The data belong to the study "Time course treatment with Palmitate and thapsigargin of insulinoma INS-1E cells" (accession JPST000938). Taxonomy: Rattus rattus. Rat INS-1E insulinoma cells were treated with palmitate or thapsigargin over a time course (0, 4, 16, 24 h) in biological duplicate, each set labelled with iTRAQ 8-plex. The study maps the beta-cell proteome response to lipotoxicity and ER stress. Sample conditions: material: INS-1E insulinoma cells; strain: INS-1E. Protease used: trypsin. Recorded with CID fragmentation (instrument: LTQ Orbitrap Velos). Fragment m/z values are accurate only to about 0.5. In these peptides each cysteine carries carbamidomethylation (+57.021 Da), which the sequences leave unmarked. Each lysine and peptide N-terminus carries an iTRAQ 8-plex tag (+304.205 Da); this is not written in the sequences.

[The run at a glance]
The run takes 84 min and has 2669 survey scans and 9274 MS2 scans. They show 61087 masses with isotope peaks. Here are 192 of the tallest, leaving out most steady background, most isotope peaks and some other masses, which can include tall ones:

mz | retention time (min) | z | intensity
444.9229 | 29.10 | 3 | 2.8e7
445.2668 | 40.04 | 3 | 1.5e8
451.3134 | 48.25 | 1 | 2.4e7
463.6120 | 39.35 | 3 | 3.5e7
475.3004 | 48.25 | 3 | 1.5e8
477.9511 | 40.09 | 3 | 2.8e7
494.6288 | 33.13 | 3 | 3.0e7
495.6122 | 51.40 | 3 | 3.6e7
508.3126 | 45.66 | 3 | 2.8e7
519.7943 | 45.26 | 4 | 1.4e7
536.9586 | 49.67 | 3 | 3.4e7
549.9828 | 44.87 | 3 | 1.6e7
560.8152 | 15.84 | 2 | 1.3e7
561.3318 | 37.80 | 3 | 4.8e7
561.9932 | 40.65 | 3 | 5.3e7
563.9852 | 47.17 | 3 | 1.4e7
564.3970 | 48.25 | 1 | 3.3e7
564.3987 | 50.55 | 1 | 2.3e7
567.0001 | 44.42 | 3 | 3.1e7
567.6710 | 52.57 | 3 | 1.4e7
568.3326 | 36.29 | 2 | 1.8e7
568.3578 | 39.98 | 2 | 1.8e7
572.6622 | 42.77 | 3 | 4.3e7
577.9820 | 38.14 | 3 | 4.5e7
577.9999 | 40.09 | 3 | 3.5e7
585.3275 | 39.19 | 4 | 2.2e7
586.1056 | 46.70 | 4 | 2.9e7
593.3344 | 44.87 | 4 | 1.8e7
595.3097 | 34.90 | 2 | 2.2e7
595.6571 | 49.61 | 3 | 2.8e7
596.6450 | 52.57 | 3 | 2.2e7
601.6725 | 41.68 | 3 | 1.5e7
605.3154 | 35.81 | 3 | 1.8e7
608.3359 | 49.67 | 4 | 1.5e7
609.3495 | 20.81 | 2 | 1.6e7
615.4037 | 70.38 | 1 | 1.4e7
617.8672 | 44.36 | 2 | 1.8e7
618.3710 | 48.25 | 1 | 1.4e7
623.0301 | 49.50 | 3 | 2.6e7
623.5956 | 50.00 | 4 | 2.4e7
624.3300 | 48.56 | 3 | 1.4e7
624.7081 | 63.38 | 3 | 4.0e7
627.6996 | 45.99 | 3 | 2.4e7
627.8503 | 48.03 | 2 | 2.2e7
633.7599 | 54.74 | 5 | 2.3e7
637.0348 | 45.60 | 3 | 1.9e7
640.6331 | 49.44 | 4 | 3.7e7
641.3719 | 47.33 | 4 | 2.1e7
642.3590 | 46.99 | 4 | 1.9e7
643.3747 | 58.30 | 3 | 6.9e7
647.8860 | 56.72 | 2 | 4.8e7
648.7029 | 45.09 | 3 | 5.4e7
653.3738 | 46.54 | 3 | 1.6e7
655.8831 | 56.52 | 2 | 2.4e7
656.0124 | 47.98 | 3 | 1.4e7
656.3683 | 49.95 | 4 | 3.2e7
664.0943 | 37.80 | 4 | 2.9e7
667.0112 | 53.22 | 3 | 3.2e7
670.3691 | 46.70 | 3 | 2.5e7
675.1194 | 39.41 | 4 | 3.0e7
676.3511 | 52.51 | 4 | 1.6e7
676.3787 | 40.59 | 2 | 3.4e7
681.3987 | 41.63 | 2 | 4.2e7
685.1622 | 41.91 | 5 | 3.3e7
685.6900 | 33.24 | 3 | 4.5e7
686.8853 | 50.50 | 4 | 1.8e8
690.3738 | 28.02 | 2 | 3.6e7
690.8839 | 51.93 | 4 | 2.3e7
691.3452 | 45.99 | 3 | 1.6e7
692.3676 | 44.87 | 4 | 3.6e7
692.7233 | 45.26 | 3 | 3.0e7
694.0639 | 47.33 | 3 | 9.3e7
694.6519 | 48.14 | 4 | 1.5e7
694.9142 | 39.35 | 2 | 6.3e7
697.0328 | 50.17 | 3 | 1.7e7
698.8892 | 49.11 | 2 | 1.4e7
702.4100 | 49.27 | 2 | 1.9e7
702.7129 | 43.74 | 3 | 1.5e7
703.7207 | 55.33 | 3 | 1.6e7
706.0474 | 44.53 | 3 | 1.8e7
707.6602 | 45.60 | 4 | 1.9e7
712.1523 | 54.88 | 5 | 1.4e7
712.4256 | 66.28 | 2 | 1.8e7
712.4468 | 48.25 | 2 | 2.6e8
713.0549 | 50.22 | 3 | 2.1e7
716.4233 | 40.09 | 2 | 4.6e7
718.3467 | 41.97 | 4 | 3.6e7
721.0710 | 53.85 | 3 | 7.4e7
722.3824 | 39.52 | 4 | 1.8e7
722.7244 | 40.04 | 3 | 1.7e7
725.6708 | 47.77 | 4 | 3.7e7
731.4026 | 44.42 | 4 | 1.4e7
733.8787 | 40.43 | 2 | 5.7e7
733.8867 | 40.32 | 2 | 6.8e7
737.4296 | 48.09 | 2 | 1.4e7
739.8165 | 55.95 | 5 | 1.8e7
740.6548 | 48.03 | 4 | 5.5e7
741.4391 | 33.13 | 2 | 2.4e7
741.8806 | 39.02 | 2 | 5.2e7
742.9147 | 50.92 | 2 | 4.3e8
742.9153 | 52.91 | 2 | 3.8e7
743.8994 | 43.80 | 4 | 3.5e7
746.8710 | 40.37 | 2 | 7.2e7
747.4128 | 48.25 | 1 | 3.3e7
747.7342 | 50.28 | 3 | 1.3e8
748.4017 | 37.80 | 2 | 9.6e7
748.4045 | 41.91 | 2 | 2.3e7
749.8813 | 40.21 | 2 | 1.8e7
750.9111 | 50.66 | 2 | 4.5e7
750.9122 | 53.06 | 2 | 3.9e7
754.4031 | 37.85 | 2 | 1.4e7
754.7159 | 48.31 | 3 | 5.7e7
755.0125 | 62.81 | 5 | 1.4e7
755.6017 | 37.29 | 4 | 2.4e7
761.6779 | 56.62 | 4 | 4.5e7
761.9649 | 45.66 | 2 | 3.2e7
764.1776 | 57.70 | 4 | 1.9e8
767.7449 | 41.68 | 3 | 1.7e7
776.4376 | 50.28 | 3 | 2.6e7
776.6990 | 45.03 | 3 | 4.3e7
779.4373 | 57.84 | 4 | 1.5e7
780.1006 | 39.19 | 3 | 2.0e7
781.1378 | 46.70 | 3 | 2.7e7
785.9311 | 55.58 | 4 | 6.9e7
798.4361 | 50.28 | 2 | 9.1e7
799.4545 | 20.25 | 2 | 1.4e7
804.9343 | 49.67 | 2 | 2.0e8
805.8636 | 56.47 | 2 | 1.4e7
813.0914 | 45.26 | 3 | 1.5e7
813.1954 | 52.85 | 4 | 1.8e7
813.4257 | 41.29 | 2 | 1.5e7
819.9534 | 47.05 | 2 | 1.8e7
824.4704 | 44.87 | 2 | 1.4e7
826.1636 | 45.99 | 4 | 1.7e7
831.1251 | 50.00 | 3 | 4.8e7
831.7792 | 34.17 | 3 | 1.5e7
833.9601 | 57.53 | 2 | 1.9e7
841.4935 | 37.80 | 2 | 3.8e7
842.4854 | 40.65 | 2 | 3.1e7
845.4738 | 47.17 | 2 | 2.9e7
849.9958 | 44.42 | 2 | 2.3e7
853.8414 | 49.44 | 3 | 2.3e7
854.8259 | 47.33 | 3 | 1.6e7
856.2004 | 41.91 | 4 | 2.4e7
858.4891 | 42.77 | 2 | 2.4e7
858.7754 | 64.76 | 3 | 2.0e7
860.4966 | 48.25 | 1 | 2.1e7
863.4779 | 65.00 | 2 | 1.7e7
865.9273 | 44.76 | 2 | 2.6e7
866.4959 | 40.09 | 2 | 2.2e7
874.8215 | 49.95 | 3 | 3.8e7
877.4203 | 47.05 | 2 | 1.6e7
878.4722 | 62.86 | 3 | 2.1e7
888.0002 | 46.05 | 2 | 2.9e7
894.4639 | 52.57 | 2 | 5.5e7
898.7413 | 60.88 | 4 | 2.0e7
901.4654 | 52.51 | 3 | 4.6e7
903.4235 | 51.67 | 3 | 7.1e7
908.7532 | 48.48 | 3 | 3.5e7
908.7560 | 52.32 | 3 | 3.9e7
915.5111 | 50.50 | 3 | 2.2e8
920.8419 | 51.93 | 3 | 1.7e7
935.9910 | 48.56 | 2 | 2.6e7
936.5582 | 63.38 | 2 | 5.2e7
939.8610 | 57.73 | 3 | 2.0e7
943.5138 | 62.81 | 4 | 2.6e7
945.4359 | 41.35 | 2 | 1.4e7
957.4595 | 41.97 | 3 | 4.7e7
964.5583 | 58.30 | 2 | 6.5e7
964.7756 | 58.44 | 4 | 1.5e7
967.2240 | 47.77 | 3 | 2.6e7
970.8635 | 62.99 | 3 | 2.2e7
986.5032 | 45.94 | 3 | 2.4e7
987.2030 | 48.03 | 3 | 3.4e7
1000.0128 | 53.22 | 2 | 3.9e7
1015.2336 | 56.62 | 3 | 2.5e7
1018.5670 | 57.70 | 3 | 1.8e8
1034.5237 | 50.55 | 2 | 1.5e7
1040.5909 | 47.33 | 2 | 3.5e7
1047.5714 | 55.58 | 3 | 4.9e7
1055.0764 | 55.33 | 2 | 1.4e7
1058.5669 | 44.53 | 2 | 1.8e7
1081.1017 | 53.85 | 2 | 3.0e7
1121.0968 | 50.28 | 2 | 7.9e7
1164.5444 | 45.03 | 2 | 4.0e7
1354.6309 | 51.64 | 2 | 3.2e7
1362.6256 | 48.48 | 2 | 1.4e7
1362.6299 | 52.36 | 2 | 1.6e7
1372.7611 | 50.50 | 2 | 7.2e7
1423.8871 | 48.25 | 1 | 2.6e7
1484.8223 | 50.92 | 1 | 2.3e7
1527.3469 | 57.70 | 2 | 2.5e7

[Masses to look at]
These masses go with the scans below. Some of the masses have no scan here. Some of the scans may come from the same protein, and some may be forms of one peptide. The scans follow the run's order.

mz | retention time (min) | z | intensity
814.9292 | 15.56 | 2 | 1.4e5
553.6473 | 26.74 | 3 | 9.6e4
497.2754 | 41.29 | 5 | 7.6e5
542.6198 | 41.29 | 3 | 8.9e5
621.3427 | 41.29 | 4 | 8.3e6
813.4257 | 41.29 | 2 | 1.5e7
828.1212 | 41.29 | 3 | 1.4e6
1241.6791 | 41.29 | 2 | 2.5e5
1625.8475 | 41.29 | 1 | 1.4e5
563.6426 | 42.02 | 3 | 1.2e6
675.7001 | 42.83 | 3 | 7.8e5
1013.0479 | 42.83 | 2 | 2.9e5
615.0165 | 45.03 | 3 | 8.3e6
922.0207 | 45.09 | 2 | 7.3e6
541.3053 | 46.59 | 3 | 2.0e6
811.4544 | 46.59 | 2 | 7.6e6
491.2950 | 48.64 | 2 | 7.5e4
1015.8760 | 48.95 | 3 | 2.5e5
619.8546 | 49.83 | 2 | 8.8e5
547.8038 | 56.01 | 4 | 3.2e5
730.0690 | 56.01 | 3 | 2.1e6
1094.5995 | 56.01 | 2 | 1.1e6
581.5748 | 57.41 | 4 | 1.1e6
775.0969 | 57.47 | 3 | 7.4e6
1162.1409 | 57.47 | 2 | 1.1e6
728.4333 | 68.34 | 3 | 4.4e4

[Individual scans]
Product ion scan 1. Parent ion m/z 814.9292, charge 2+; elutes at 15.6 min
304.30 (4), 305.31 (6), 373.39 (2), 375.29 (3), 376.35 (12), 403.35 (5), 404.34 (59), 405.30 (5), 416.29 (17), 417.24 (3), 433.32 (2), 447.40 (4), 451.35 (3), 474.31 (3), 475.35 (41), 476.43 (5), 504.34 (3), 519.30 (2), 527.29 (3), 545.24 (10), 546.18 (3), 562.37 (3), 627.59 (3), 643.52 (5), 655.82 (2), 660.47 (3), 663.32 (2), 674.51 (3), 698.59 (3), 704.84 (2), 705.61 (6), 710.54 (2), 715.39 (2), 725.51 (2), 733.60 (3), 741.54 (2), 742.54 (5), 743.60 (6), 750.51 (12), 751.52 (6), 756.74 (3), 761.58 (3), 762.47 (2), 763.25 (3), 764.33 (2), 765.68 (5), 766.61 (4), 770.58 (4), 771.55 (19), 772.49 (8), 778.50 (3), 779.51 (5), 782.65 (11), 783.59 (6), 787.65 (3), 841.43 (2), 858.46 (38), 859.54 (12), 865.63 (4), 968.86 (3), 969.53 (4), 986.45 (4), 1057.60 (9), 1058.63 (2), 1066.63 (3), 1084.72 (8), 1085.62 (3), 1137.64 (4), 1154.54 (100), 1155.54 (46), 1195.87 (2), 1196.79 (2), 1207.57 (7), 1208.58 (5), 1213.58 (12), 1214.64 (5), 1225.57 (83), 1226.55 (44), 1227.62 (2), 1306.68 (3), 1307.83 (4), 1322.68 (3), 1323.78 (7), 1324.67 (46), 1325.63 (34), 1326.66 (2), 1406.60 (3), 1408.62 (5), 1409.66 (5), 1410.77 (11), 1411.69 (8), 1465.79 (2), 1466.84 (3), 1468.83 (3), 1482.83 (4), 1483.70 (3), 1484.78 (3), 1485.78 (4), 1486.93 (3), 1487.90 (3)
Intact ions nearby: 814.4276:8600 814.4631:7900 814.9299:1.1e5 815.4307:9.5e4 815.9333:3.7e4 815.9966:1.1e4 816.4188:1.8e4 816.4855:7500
Candidate: VAPAQPSEEGPSR - very strong, 99%
Interpreted peaks: 376.35 a1 | 404.34 b1 | 405.30 b1 isotope | 416.29 y4 | 417.24 y4 isotope | 447.40 a2 | 475.35 b2 | 476.43 b2 isotope | 527.29 y5-18 | 545.24 y5 | 546.18 y5 isotope | 643.52 b4 | 674.51 y6 | 771.55 b5 | 772.49 b5 isotope | 841.43 y8-17 | 858.46 y8 | 859.54 y8 isotope | 969.53 y9-17 | 986.45 y9 | 1057.60 y10 | 1058.63 y10 isotope | 1066.63 b8-18 | 1084.72 b8 | 1085.62 b8 isotope | 1137.64 y11-17 | 1154.54 y11 | 1155.54 y11 isotope | 1207.57 y12-18 | 1213.58 b9 | 1214.64 b9 isotope | 1225.57 y12 | 1226.55 y12 isotope

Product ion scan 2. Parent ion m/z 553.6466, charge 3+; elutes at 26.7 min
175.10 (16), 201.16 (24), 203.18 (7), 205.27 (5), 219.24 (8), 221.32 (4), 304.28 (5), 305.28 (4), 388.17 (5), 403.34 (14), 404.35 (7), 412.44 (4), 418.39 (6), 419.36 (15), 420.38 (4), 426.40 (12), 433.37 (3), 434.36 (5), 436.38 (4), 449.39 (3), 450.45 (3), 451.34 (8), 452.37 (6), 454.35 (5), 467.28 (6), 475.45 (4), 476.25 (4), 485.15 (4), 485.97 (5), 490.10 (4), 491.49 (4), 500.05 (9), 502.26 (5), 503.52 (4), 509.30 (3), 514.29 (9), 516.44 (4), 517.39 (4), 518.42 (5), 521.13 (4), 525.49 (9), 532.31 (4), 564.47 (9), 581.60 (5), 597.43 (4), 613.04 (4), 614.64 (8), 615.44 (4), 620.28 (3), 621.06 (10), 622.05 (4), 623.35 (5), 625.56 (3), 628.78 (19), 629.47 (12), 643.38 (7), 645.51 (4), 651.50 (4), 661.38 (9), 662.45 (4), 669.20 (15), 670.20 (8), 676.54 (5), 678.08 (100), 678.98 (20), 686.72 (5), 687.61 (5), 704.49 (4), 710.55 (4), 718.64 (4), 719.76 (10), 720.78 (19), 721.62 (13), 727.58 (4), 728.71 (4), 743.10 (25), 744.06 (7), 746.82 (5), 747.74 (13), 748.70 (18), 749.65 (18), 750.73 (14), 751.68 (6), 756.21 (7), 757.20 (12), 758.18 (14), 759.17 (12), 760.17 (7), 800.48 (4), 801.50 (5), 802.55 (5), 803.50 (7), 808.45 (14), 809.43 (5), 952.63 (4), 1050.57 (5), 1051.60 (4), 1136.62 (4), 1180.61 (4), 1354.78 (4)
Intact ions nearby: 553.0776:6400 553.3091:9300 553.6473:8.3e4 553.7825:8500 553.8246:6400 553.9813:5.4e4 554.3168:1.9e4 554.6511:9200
Candidate: NKFEEVER - very strong, 99%
Interpreted peaks: 175.10 y1 | 304.28 y2 | 403.34 y3 | 419.36 b1 | 420.38 b1 isotope | 426.40 b2^2+ | 500.05 b3^2+ | 514.29 y4-18 | 532.31 y4 | 564.47 b4^2+ | 621.06 y7^2+ | 628.78 b5^2+ | 661.38 y5 | 662.45 y5 isotope | 678.08 b6^2+ | 743.10 b7^2+ | 808.45 y6 | 809.43 y6 isotope

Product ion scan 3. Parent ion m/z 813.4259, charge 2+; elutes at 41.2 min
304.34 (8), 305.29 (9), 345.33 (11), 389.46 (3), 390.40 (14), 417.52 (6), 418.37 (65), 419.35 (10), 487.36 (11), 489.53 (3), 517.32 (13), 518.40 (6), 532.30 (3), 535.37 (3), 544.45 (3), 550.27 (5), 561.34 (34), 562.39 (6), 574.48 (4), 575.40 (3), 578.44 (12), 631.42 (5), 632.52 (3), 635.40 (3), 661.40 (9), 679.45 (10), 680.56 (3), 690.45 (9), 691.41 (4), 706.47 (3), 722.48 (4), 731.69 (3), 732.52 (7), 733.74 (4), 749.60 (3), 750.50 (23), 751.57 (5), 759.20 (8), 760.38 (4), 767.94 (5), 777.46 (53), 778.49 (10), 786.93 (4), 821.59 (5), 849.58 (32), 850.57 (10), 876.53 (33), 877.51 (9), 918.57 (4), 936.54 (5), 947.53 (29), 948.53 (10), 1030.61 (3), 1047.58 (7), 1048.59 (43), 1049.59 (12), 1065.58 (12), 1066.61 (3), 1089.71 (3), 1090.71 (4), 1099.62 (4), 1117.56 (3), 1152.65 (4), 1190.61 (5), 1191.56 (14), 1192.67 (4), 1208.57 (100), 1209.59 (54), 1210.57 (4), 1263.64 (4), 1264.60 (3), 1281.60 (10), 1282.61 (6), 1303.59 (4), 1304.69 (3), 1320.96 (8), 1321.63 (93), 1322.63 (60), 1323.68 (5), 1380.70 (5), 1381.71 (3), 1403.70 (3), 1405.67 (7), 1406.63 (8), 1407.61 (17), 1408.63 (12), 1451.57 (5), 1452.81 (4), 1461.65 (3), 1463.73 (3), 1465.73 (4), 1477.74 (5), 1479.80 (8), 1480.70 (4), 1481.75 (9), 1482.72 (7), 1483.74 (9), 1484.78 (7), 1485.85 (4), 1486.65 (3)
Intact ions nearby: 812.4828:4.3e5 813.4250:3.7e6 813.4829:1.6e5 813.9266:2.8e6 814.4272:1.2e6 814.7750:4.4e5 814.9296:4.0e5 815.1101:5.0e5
Candidate: LCTAVSESEVAR - very strong, 99%
Interpreted peaks: 345.33 y3 | 390.40 a1 | 418.37 b1 | 419.35 b1 isotope | 544.45 y5-17 | 561.34 y5 | 562.39 y5 isotope | 578.44 b2 | 661.40 b3-18 | 679.45 b3 | 680.56 b3 isotope | 690.45 y6 | 691.41 y6 isotope | 722.48 a4 | 732.52 b4-18 | 750.50 b4 | 751.57 b4 isotope | 777.46 y7 | 778.49 y7 isotope | 821.59 a5 | 849.58 b5 | 850.57 b5 isotope | 876.53 y8 | 877.51 y8 isotope | 918.57 b6-18 | 936.54 b6 | 947.53 y9 | 948.53 y9 isotope | 1030.61 y10-18 | 1047.58 b7-18 | 1048.59 y10 | 1049.59 y10 isotope | 1065.58 b7 | 1066.61 b7 isotope | 1152.65 b8 | 1190.61 y11-18 | 1191.56 y11-17 | 1192.67 y11-17 isotope | 1208.57 y11 | 1209.59 y11 isotope | 1263.64 b9-18 | 1264.60 b9-18 isotope | 1281.60 b9 | 1282.61 b9 isotope | 1380.70 b10 | 1381.71 b10 isotope

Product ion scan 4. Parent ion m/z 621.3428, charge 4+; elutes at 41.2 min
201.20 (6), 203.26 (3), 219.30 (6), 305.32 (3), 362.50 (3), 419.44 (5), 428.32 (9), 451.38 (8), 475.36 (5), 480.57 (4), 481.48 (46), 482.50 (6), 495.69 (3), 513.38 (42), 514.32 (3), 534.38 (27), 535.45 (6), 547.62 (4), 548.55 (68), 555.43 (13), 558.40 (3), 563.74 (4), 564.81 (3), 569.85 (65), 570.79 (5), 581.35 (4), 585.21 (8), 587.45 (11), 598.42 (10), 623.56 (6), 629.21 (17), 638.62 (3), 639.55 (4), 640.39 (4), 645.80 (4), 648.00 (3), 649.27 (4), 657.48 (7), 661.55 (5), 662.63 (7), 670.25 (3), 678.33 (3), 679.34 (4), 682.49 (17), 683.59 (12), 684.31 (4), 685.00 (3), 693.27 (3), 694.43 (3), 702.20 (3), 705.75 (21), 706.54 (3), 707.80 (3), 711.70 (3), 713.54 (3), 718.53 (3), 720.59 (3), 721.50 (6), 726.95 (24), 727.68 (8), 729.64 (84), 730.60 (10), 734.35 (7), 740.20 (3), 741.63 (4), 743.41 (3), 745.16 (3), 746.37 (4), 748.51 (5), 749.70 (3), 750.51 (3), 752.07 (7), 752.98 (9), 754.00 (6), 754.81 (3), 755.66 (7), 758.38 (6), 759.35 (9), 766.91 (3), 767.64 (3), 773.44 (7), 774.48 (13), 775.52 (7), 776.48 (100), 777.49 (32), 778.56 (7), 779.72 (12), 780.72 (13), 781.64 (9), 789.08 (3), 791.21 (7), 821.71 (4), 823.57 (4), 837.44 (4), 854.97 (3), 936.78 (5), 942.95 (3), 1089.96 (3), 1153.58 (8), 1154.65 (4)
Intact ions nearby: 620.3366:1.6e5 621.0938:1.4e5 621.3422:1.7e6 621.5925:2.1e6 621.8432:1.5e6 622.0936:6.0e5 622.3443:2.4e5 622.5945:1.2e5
Candidate: GGELDISLRPDGRVDM(+15.99)K - very strong, 99%
Interpreted peaks: 419.44 b2 | 451.38 y1 | 513.38 y6^2+ | 548.55 b3 | 569.85 y12^3+ | 598.42 y2 | 629.21 b15^3+ | 661.55 b4 | 713.54 y3 | 729.64 b11^2+ | 776.48 b5 | 777.49 b5 isotope

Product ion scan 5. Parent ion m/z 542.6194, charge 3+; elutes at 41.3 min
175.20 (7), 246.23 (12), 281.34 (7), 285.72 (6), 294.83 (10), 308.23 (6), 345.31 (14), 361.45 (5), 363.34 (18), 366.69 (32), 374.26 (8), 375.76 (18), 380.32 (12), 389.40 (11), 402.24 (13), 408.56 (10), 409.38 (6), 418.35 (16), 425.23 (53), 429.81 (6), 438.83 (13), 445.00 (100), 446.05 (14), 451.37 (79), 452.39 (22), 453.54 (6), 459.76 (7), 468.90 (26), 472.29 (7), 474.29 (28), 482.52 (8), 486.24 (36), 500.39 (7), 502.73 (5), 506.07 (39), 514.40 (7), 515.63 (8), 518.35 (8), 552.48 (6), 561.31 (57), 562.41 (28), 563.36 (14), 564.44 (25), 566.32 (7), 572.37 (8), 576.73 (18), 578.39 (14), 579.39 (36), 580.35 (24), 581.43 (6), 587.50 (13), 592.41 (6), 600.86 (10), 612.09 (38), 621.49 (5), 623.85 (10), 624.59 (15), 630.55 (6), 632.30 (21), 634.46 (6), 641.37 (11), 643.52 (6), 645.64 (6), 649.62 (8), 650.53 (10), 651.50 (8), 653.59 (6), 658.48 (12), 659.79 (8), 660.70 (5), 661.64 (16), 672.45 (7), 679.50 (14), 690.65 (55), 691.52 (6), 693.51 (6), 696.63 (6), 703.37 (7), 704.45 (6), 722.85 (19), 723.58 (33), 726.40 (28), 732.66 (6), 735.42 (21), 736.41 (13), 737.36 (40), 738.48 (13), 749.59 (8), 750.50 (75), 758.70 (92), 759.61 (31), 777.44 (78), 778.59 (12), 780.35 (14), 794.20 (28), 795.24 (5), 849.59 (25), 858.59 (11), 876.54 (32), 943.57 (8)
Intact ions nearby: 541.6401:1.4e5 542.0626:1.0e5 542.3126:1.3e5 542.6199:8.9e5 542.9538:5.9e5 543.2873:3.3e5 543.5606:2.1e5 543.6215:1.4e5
Same neutral mass as scan 3, at another charge and at about the same time. Shared peaks include that scan's b2, b3, b4, b5, y3, y5, y7 and y8.
Candidate: LCTAVSESEVAR - very strong, 99%
Interpreted peaks: 175.20 y1 | 246.23 y2 | 345.31 y3 | 389.40 y7^2+ | 418.35 b1 | 438.83 y8^2+ | 468.90 b6^2+ | 474.29 y4 or y9^2+ | 561.31 y5 | 562.41 y5 isotope | 578.39 b2 | 641.37 b9^2+ | 672.45 y6-18 | 679.50 b3 | 726.40 b11^2+ | 750.50 b4 | 777.44 y7 | 778.59 y7 isotope | 849.59 b5 | 876.54 y8

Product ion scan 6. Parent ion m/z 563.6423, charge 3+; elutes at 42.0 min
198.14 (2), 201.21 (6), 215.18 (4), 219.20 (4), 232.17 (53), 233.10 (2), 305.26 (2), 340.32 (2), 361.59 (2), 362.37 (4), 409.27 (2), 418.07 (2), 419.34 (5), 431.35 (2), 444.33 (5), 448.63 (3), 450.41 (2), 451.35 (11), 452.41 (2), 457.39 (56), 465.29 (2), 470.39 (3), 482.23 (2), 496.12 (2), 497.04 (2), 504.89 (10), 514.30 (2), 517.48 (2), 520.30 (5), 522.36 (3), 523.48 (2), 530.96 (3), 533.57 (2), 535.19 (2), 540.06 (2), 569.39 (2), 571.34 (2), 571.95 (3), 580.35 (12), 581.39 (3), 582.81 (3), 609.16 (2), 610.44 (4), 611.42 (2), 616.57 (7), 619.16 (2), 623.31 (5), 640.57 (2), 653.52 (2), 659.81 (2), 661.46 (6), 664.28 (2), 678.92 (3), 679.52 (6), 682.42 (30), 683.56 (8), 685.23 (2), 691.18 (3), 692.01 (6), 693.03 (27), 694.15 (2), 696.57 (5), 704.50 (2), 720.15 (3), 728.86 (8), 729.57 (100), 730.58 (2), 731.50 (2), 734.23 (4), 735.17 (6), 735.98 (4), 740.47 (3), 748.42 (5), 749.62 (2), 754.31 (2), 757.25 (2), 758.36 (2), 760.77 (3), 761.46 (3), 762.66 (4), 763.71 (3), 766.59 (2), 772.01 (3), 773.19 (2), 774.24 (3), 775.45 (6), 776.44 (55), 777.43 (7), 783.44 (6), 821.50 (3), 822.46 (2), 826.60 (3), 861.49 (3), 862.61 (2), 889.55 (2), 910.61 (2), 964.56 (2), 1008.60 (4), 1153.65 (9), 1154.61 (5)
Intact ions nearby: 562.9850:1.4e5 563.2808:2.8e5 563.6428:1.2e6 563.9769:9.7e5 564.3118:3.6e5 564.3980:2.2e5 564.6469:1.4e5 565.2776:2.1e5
Relative to scan 4, the neutral mass is about 793.44 Da lighter. Recurring here: scan 4's b2, b4, b5 and b11^2+.
Candidate: GGELDISLRPDGR - very strong, 98%
Interpreted peaks: 232.17 y2 | 362.37 b1 | 419.34 b2 | 444.33 y4 | 457.39 y8^2+ | 661.46 b4 | 729.57 b11^2+ | 776.44 b5 | 777.43 b5 isotope | 889.55 b6

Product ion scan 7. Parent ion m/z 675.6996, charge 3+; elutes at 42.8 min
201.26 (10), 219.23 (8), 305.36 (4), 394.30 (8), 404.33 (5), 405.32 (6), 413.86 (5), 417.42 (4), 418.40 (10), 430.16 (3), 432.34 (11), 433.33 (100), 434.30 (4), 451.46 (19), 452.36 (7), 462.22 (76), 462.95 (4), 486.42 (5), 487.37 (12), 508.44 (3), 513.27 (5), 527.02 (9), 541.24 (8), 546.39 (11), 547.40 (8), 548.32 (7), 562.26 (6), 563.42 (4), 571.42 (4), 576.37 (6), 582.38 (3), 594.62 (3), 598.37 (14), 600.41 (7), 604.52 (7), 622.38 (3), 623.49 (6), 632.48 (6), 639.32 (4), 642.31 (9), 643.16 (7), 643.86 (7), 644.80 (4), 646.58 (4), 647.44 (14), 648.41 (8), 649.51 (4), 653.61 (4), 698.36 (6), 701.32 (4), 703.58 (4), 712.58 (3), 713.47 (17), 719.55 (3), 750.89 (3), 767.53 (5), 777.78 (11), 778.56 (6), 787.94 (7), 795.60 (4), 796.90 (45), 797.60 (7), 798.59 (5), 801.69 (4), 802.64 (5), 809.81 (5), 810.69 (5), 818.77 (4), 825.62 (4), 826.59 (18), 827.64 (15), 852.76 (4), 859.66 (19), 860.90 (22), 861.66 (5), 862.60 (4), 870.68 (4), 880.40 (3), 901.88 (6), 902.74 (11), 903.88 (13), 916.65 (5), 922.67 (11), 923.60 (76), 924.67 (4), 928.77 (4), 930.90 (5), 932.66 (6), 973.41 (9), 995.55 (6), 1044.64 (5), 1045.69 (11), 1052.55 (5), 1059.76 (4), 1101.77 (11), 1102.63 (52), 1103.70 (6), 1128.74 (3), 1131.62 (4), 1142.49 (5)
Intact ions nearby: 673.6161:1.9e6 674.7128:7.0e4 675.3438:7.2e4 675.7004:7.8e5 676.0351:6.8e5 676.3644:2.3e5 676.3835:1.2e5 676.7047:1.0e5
Candidate: QPPAQFEPLDM(+15.99)K - very strong, 99%
Interpreted peaks: 405.32 a1 | 433.33 b1 | 434.30 b1 isotope | 451.46 y1 | 452.36 y1 isotope | 462.22 y5^2+ | 487.37 b6^2+ | 527.02 y6^2+ | 598.37 y2 | 713.47 y3 | 796.90 y11^2+ | 826.59 y4 or b5 | 923.60 y5 | 924.67 y5 isotope | 1052.55 y6 | 1102.63 b7 | 1103.70 b7 isotope

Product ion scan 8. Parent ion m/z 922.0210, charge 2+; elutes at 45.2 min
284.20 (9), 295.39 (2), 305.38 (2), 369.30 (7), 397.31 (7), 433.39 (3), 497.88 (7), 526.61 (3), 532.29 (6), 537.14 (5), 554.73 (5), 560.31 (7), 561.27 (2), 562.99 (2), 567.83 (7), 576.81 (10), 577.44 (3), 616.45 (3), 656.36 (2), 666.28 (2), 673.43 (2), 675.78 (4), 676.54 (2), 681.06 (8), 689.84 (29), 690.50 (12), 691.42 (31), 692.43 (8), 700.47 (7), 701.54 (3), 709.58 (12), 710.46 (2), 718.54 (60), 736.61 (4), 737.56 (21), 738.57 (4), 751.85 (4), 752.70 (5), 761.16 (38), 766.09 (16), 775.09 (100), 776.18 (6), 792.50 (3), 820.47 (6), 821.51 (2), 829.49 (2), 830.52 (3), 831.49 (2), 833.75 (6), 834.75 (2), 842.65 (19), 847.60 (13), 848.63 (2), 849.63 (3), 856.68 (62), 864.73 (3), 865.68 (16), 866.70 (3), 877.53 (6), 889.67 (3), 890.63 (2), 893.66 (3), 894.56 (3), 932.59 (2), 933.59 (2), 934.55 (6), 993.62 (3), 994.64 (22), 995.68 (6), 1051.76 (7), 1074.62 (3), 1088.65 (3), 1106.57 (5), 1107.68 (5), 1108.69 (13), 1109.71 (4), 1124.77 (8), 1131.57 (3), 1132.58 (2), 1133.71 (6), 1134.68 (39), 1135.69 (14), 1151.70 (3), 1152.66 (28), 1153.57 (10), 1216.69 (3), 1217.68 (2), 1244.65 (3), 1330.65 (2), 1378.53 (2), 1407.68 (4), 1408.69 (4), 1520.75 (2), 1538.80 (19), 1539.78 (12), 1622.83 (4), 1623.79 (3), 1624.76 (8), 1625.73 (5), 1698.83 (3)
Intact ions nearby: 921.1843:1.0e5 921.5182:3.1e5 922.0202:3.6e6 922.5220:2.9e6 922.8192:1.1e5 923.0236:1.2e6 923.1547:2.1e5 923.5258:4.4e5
Candidate: KQEGTPEGLYL - very strong, 99%
Interpreted peaks: 576.81 b5^2+ | 673.43 y6-18 | 689.84 b7^2+ | 691.42 y6 | 692.43 y6 isotope | 709.58 a1 | 718.54 b8^2+ | 737.56 b1 | 738.57 b1 isotope | 766.09 b9-18^2+ | 775.09 b9^2+ | 792.50 y7 | 847.60 b2-18 | 856.68 b10^2+ | 865.68 b2 | 866.70 b2 isotope | 994.64 b3 | 995.68 b3 isotope | 1051.76 b4 | 1088.65 y10-18 | 1106.57 y10 | 1124.77 a5 | 1134.68 b5-18 | 1152.66 b5 | 1153.57 b5 isotope

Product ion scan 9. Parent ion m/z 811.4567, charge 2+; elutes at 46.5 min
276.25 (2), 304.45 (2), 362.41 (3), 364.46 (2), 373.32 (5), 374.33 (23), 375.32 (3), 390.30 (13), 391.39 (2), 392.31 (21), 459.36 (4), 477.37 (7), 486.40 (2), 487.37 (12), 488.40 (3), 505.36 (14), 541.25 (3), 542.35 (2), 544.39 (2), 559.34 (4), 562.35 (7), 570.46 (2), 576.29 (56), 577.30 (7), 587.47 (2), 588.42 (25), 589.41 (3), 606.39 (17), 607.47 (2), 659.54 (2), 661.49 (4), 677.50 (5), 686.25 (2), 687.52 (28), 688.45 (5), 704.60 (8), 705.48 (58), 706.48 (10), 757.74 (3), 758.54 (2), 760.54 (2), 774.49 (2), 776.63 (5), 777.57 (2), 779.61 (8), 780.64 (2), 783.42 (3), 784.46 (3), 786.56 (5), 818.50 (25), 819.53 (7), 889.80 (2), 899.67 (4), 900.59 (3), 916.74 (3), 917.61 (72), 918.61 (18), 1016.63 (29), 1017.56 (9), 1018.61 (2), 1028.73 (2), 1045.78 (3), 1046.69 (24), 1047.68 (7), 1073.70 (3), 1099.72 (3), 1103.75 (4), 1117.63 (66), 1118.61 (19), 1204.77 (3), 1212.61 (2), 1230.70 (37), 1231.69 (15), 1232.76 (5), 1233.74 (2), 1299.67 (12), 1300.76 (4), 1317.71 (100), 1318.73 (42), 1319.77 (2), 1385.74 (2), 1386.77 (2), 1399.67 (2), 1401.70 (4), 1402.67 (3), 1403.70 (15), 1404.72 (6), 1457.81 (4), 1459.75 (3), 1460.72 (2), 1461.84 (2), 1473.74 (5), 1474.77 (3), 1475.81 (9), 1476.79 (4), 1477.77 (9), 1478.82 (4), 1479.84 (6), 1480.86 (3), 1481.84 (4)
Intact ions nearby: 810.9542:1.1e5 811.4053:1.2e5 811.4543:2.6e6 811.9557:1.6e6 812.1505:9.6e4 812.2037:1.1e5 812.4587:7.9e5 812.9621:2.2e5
Candidate: SITVVLEGENTR - very strong, 99%
Interpreted peaks: 276.25 y2 | 373.32 y3-17 | 390.30 y3 | 391.39 y3 isotope | 392.31 b1 | 477.37 a2 | 487.37 b2-18 | 488.40 b2-18 isotope | 505.36 b2 | 576.29 y5 | 577.30 y5 isotope | 588.42 b3-18 | 606.39 b3 | 607.47 b3 isotope | 677.50 a4 | 687.52 b4-18 | 688.45 b4-18 isotope | 705.48 b4 | 706.48 b4 isotope | 776.63 a5 | 786.56 b5-18 | 818.50 y7 | 819.53 y7 isotope | 899.67 b6-18 | 900.59 b6-18 isotope | 917.61 y8 or b6 | 1016.63 y9 | 1017.56 y9 isotope | 1028.73 b7-18 | 1046.69 b7 | 1047.68 b7 isotope | 1103.75 b8 | 1117.63 y10 | 1118.61 y10 isotope | 1204.77 a9 | 1230.70 y11 | 1231.69 y11 isotope | 1232.76 b9 | 1233.74 b9 isotope

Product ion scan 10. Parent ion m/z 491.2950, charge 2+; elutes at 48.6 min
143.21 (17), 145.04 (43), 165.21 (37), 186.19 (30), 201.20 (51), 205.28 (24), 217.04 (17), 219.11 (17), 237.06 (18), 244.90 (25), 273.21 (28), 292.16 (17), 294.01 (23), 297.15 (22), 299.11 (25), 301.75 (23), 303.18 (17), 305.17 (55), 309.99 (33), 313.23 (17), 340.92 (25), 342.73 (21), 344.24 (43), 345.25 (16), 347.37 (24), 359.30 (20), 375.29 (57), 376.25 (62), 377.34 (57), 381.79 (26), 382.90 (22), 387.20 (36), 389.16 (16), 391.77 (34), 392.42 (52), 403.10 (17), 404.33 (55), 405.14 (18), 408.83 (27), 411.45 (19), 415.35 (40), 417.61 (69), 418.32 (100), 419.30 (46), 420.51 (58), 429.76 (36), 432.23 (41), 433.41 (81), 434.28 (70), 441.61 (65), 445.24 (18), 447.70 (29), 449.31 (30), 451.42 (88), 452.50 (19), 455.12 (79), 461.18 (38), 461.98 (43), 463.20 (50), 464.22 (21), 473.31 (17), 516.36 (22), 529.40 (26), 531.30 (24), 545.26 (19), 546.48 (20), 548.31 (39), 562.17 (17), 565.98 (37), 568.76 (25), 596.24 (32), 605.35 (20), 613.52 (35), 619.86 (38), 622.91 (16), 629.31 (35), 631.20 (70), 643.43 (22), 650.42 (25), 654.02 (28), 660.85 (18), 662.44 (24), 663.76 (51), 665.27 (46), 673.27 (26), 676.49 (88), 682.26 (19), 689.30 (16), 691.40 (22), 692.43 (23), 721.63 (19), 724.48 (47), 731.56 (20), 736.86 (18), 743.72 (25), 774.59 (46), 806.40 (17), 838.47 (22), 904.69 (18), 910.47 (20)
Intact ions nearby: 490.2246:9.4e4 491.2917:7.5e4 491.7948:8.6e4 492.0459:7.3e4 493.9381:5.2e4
Candidate: no confident match

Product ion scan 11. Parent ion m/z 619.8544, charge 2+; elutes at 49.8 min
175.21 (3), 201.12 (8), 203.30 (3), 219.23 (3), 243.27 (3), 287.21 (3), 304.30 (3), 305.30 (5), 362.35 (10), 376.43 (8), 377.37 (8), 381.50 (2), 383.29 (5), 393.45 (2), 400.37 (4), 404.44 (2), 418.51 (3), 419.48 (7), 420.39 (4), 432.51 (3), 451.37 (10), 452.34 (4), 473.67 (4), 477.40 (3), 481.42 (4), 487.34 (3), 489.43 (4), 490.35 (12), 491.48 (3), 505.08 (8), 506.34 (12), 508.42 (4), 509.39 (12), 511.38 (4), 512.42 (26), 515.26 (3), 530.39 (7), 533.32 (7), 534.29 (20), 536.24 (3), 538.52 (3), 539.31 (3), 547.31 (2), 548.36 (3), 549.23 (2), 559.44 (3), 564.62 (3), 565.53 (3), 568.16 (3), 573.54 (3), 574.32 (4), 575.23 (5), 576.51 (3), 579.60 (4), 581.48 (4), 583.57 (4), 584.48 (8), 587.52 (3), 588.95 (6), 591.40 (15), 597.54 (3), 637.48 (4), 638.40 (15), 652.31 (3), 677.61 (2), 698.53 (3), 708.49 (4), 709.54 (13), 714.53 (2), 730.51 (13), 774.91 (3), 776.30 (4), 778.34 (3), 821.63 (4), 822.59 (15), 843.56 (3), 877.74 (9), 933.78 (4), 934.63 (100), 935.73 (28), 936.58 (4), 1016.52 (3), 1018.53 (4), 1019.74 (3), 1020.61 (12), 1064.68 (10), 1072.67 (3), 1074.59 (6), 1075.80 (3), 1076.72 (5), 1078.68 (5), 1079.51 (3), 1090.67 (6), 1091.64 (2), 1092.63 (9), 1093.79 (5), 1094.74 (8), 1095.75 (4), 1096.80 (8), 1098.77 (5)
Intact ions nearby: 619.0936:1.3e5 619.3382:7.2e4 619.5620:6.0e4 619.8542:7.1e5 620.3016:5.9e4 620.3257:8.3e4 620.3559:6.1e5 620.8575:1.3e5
Candidate: GFEALIER - very strong, 99%
Interpreted peaks: 175.21 y1 | 287.21 y2-17 | 304.30 y2 | 362.35 b1 | 400.37 y3-17 | 481.42 a2 | 509.39 b2 | 512.42 y4-18 | 530.39 y4 | 584.48 y5-17 | 638.40 b3 | 709.54 b4 | 730.51 y6 | 822.59 b5 | 877.74 y7 | 1064.68 b7

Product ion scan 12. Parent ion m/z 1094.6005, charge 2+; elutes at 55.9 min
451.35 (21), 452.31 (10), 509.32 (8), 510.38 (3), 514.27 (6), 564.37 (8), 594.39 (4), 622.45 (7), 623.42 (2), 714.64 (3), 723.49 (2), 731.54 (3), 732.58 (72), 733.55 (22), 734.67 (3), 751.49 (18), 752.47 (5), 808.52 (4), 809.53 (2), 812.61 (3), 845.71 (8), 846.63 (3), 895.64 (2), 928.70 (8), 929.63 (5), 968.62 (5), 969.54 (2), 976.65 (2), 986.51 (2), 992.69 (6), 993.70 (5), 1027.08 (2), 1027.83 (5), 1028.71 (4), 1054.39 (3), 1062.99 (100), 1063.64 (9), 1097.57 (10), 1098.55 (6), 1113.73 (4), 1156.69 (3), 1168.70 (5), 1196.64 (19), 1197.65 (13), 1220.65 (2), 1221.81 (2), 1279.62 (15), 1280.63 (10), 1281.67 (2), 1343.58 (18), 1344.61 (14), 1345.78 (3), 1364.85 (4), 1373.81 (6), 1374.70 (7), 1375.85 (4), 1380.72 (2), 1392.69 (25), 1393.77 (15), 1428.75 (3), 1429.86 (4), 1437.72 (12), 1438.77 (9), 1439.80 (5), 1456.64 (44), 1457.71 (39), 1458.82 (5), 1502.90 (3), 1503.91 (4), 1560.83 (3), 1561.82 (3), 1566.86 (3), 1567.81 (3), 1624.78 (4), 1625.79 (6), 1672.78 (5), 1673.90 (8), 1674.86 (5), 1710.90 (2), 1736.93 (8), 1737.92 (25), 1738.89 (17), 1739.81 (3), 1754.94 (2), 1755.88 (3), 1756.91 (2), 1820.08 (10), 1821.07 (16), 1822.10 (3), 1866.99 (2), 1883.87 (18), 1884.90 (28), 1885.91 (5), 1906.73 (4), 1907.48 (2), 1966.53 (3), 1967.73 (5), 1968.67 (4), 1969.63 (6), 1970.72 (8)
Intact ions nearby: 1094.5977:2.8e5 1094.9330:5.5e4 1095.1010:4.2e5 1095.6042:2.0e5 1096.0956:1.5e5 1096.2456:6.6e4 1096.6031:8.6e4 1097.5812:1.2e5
Candidate: FGLEGCEVM(+15.99)IPALK - very strong, 99%
Interpreted peaks: 451.35 y1 | 452.31 b1 | 509.32 b2 | 510.38 b2 isotope | 564.37 y2 | 594.39 a3 | 622.45 b3 | 623.42 b3 isotope | 723.49 a4 | 732.58 y4 | 733.55 y4 isotope | 751.49 b4 | 752.47 b4 isotope | 808.52 b5 | 809.53 b5 isotope | 845.71 y5 | 846.63 y5 isotope | 968.62 b6 | 969.54 b6 isotope | 992.69 y6 | 1097.57 b7 | 1098.55 b7 isotope | 1196.64 b8 | 1197.65 b8 isotope | 1343.58 b9 | 1344.61 b9 isotope | 1380.72 y9 | 1428.75 a10 | 1437.72 y10 | 1456.64 b10 | 1457.71 b10 isotope | 1566.86 y11 | 1567.81 y11 isotope | 1624.78 b12 | 1736.93 y13 | 1737.92 b13 | 1738.89 b13 isotope

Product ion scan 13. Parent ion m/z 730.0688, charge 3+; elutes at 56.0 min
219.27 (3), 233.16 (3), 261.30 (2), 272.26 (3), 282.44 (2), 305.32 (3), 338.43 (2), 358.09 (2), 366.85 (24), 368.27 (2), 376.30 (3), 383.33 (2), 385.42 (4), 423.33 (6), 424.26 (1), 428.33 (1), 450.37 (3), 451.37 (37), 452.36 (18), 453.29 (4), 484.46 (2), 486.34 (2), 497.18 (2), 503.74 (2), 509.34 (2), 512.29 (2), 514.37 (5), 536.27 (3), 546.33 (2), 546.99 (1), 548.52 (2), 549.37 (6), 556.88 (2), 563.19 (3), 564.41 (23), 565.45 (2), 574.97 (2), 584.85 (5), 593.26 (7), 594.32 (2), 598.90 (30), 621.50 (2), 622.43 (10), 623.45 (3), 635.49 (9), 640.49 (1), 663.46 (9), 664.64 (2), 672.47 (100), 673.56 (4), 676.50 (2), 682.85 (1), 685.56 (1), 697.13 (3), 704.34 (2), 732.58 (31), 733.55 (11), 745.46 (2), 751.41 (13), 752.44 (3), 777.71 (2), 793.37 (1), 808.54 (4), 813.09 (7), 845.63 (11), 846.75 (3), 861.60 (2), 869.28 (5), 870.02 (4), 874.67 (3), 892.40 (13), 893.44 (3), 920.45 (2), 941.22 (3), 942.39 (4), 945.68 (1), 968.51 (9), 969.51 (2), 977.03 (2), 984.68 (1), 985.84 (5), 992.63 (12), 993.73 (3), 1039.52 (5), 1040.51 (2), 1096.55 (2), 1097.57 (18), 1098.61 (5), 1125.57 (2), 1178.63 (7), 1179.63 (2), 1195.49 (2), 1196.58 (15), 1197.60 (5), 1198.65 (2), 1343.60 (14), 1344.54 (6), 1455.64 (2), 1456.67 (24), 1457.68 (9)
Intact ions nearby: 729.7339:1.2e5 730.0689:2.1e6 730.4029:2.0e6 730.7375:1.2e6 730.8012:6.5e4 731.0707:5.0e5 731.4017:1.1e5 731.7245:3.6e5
Same neutral mass as scan 12, in a different charge state and at about the same time. Shared peaks include that scan's b8, b9, b10, y1, y2, y4, y5 and y6.
Candidate: FGLEGCEVM(+15.99)IPALK - very strong, 99%
Interpreted peaks: 366.85 y4^2+ | 423.33 y5^2+ | 451.37 y1 | 549.37 b7^2+ | 564.41 y2 | 565.45 y2 isotope | 598.90 b8^2+ | 622.43 b3 | 623.45 b3 isotope | 635.49 y3 | 663.46 b9-18^2+ | 672.47 b9^2+ | 732.58 y4 | 733.55 y4 isotope | 751.41 b4 | 752.44 b4 isotope | 808.54 b5 | 813.09 b12^2+ | 845.63 y5 | 846.75 y5 isotope | 968.51 b6 | 969.51 b6 isotope | 992.63 y6 | 993.73 y6 isotope | 1097.57 b7 | 1098.61 b7 isotope | 1178.63 b8-18 | 1179.63 b8-18 isotope | 1196.58 b8 | 1197.60 b8 isotope | 1343.60 b9 | 1344.54 b9 isotope | 1456.67 b10 | 1457.68 b10 isotope

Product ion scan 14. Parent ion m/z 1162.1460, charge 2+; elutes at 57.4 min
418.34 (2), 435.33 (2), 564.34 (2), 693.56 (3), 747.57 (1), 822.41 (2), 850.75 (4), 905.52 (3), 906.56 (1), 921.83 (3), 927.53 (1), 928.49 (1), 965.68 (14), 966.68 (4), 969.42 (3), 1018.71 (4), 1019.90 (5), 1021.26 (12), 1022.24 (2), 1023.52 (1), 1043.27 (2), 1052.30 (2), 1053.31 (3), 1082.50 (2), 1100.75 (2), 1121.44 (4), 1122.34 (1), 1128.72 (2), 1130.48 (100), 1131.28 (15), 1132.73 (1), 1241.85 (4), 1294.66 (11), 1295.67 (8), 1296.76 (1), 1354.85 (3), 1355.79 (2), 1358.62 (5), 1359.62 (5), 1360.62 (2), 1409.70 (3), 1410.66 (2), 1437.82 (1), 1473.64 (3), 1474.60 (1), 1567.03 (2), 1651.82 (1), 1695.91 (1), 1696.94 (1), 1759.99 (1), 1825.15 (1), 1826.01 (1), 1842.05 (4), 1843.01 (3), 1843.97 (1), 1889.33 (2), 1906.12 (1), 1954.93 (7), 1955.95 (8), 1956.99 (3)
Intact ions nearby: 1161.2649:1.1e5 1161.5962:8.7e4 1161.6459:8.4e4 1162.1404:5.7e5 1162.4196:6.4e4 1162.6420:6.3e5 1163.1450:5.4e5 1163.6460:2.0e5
Candidate: IKDYLLM(+15.99)EEEFIR - strong, 90%
Interpreted peaks: 435.33 y3 | 564.34 y4 | 693.56 y5 | 822.41 y6 | 850.75 b2 | 965.68 b3 | 966.68 b3 isotope | 969.42 y7 | 1018.71 b11^2+ | 1128.72 b4 | 1241.85 b5 | 1354.85 b6 | 1355.79 b6 isotope | 1358.62 y10 | 1359.62 y10 isotope | 1473.64 y11 | 1474.60 y11 isotope | 1759.99 b9

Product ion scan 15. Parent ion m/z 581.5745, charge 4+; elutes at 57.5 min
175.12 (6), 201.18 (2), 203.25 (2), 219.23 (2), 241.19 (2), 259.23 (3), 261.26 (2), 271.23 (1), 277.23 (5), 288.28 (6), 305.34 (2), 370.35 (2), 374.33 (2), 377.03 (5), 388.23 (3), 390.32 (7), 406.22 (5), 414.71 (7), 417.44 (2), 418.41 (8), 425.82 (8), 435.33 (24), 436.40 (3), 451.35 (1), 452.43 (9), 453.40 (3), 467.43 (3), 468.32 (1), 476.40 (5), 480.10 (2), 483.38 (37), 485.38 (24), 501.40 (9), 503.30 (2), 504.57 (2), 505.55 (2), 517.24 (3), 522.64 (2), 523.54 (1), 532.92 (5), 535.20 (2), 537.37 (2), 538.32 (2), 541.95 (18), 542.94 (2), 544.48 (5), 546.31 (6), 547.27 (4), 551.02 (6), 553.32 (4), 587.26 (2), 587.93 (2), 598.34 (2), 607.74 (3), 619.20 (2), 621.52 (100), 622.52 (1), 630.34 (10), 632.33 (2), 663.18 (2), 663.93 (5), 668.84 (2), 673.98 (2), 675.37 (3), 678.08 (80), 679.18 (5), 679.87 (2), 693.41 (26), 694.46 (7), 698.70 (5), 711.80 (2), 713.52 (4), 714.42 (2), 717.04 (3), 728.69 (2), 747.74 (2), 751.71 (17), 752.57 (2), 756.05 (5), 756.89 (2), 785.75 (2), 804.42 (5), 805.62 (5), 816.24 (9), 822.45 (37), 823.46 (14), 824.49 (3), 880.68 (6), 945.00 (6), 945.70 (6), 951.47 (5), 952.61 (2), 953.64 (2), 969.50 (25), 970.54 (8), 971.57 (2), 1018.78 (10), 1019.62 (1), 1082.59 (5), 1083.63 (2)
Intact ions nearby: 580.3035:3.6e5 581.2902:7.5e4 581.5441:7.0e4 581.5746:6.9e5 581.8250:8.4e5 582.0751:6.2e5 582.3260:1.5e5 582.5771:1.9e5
The same neutral mass as scan 14, at another charge and at about the same time. Shared peaks include that scan's b11^2+, y3, y5, y6 and y7.
Candidate: IKDYLLM(+15.99)EEEFIR - very strong, 99%
Interpreted peaks: 175.12 y1 | 288.28 y2 | 390.32 a1 | 418.41 b1 | 425.82 b2^2+ | 435.33 y3 | 436.40 y3 isotope | 483.38 b3^2+ | 485.38 y7^2+ | 541.95 y8^2+ | 546.31 y4-18 | 621.52 b5^2+ | 630.34 y12-18^3+ or y12-17^3+ | 675.37 y5-18 | 678.08 b6^2+ | 679.87 y10^2+ | 693.41 y5 | 694.46 y5 isotope | 751.71 b7^2+ | 804.42 y6-18 | 816.24 b8^2+ | 822.45 y6 | 823.46 y6 isotope | 880.68 b9^2+ | 951.47 y7-18 | 952.61 y7-18 isotope | 969.50 y7 | 970.54 y7 isotope | 1018.78 b11^2+ | 1082.59 y8 | 1083.63 y8 isotope

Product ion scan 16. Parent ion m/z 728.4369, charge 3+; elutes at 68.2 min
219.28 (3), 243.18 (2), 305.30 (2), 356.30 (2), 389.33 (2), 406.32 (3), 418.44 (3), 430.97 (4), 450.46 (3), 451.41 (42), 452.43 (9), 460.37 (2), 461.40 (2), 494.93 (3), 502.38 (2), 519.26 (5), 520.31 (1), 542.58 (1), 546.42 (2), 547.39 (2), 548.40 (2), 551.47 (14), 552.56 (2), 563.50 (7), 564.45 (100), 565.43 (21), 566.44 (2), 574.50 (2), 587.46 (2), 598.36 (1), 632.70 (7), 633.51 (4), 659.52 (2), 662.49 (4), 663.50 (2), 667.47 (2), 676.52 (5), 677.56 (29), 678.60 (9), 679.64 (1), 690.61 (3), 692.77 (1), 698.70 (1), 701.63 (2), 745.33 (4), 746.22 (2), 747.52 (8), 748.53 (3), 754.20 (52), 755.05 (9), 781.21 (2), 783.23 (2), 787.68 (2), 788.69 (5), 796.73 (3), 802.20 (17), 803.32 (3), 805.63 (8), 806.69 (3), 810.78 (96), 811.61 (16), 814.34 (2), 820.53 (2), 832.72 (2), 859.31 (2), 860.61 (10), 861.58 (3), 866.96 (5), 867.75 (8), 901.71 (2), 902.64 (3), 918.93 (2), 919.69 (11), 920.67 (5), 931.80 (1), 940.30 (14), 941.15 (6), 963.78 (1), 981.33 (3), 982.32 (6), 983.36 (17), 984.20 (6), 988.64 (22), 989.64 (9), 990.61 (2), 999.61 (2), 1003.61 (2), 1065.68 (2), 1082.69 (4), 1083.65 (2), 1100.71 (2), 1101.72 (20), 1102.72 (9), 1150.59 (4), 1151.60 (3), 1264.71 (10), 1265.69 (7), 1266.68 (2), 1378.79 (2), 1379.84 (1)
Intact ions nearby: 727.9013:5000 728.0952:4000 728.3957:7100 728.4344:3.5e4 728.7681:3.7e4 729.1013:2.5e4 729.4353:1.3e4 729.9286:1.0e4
Candidate: IEEALQLYNQIIK - very strong, 99%
Interpreted peaks: 418.44 b1 | 451.41 y1 | 452.43 y1 isotope | 494.93 b6^2+ | 546.42 y2-18 | 551.47 b7^2+ | 564.45 y2 | 565.43 y2 isotope | 662.49 y8^2+ | 676.52 b3 | 677.56 y3 | 678.60 y3 isotope | 747.52 b4 | 748.53 b4 isotope | 754.20 b10^2+ | 787.68 y4-18 | 788.69 y4-17 | 805.63 y4 | 806.69 y4 isotope | 810.78 b11^2+ | 860.61 b5 | 861.58 b5 isotope | 902.64 y5-17 | 919.69 y5 | 920.67 y5 isotope | 988.64 b6 | 989.64 b6 isotope | 1082.69 y6 | 1083.65 y6 isotope | 1101.72 b7 | 1102.72 b7 isotope | 1264.71 b8 | 1265.69 b8 isotope | 1378.79 b9 | 1379.84 b9 isotope

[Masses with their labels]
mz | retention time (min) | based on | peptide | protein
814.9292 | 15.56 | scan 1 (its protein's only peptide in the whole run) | VAPAQPSEEGPSR | Eif4b (rests on one peptide)
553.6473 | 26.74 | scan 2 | NKFEEVER | Prkcsh
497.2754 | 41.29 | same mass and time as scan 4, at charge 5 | GGELDISLRPDGRVDM(+15.99)K | Pbld
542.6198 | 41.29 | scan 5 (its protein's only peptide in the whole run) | LCTAVSESEVAR | Pmpcb (rests on one peptide)
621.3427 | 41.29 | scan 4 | GGELDISLRPDGRVDM(+15.99)K | Pbld
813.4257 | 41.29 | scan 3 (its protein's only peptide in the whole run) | LCTAVSESEVAR | Pmpcb (rests on one peptide)
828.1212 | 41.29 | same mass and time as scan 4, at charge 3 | GGELDISLRPDGRVDM(+15.99)K | Pbld
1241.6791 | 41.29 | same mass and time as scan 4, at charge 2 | GGELDISLRPDGRVDM(+15.99)K | Pbld
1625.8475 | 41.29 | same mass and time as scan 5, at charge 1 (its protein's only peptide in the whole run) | LCTAVSESEVAR | Pmpcb (rests on one peptide)
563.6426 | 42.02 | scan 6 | GGELDISLRPDGR | Pbld
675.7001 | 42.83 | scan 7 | QPPAQFEPLDM(+15.99)K | Mcm7
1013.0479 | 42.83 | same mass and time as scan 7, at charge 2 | QPPAQFEPLDM(+15.99)K | Mcm7
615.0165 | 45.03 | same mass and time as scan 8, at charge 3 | KQEGTPEGLYL | Psmc1
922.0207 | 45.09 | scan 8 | KQEGTPEGLYL | Psmc1
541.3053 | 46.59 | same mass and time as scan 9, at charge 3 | SITVVLEGENTR | Mcm7
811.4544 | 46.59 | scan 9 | SITVVLEGENTR | Mcm7
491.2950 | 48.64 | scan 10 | unknown | -
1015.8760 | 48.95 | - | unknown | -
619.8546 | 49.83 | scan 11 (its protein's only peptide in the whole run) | GFEALIER | Mtmr9 (rests on one peptide)
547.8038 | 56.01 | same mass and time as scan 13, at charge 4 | FGLEGCEVM(+15.99)IPALK | Ogdhl
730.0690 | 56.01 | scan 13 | FGLEGCEVM(+15.99)IPALK | Ogdhl
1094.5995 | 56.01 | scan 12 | FGLEGCEVM(+15.99)IPALK | Ogdhl
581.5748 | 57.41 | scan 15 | IKDYLLM(+15.99)EEEFIR | Psmc1
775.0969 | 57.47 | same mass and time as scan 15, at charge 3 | IKDYLLM(+15.99)EEEFIR | Psmc1
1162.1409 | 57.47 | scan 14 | IKDYLLM(+15.99)EEEFIR | Psmc1
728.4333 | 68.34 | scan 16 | IEEALQLYNQIIK | Srp72

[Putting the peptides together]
- Scans 4 and 6: 2 peptides of Phenazine biosynthesis-like domain-containing protein (Pbld, Q68G31, Rattus norvegicus). These scans cover residues 259-275 of its 288 residues.
- Scans 7 and 9: 2 peptides of DNA replication licensing factor MCM7 (Mcm7, A6KSS8, Rattus norvegicus). These scans cover residues 252-263 and 546-557 of its 719 residues.
- Scans 8, 14 and 15: 2 peptides of 26S proteasome regulatory subunit 4 (Psmc1, P62193, Rattus norvegicus). These scans cover residues 68-80 and 430-440 of its 440 residues.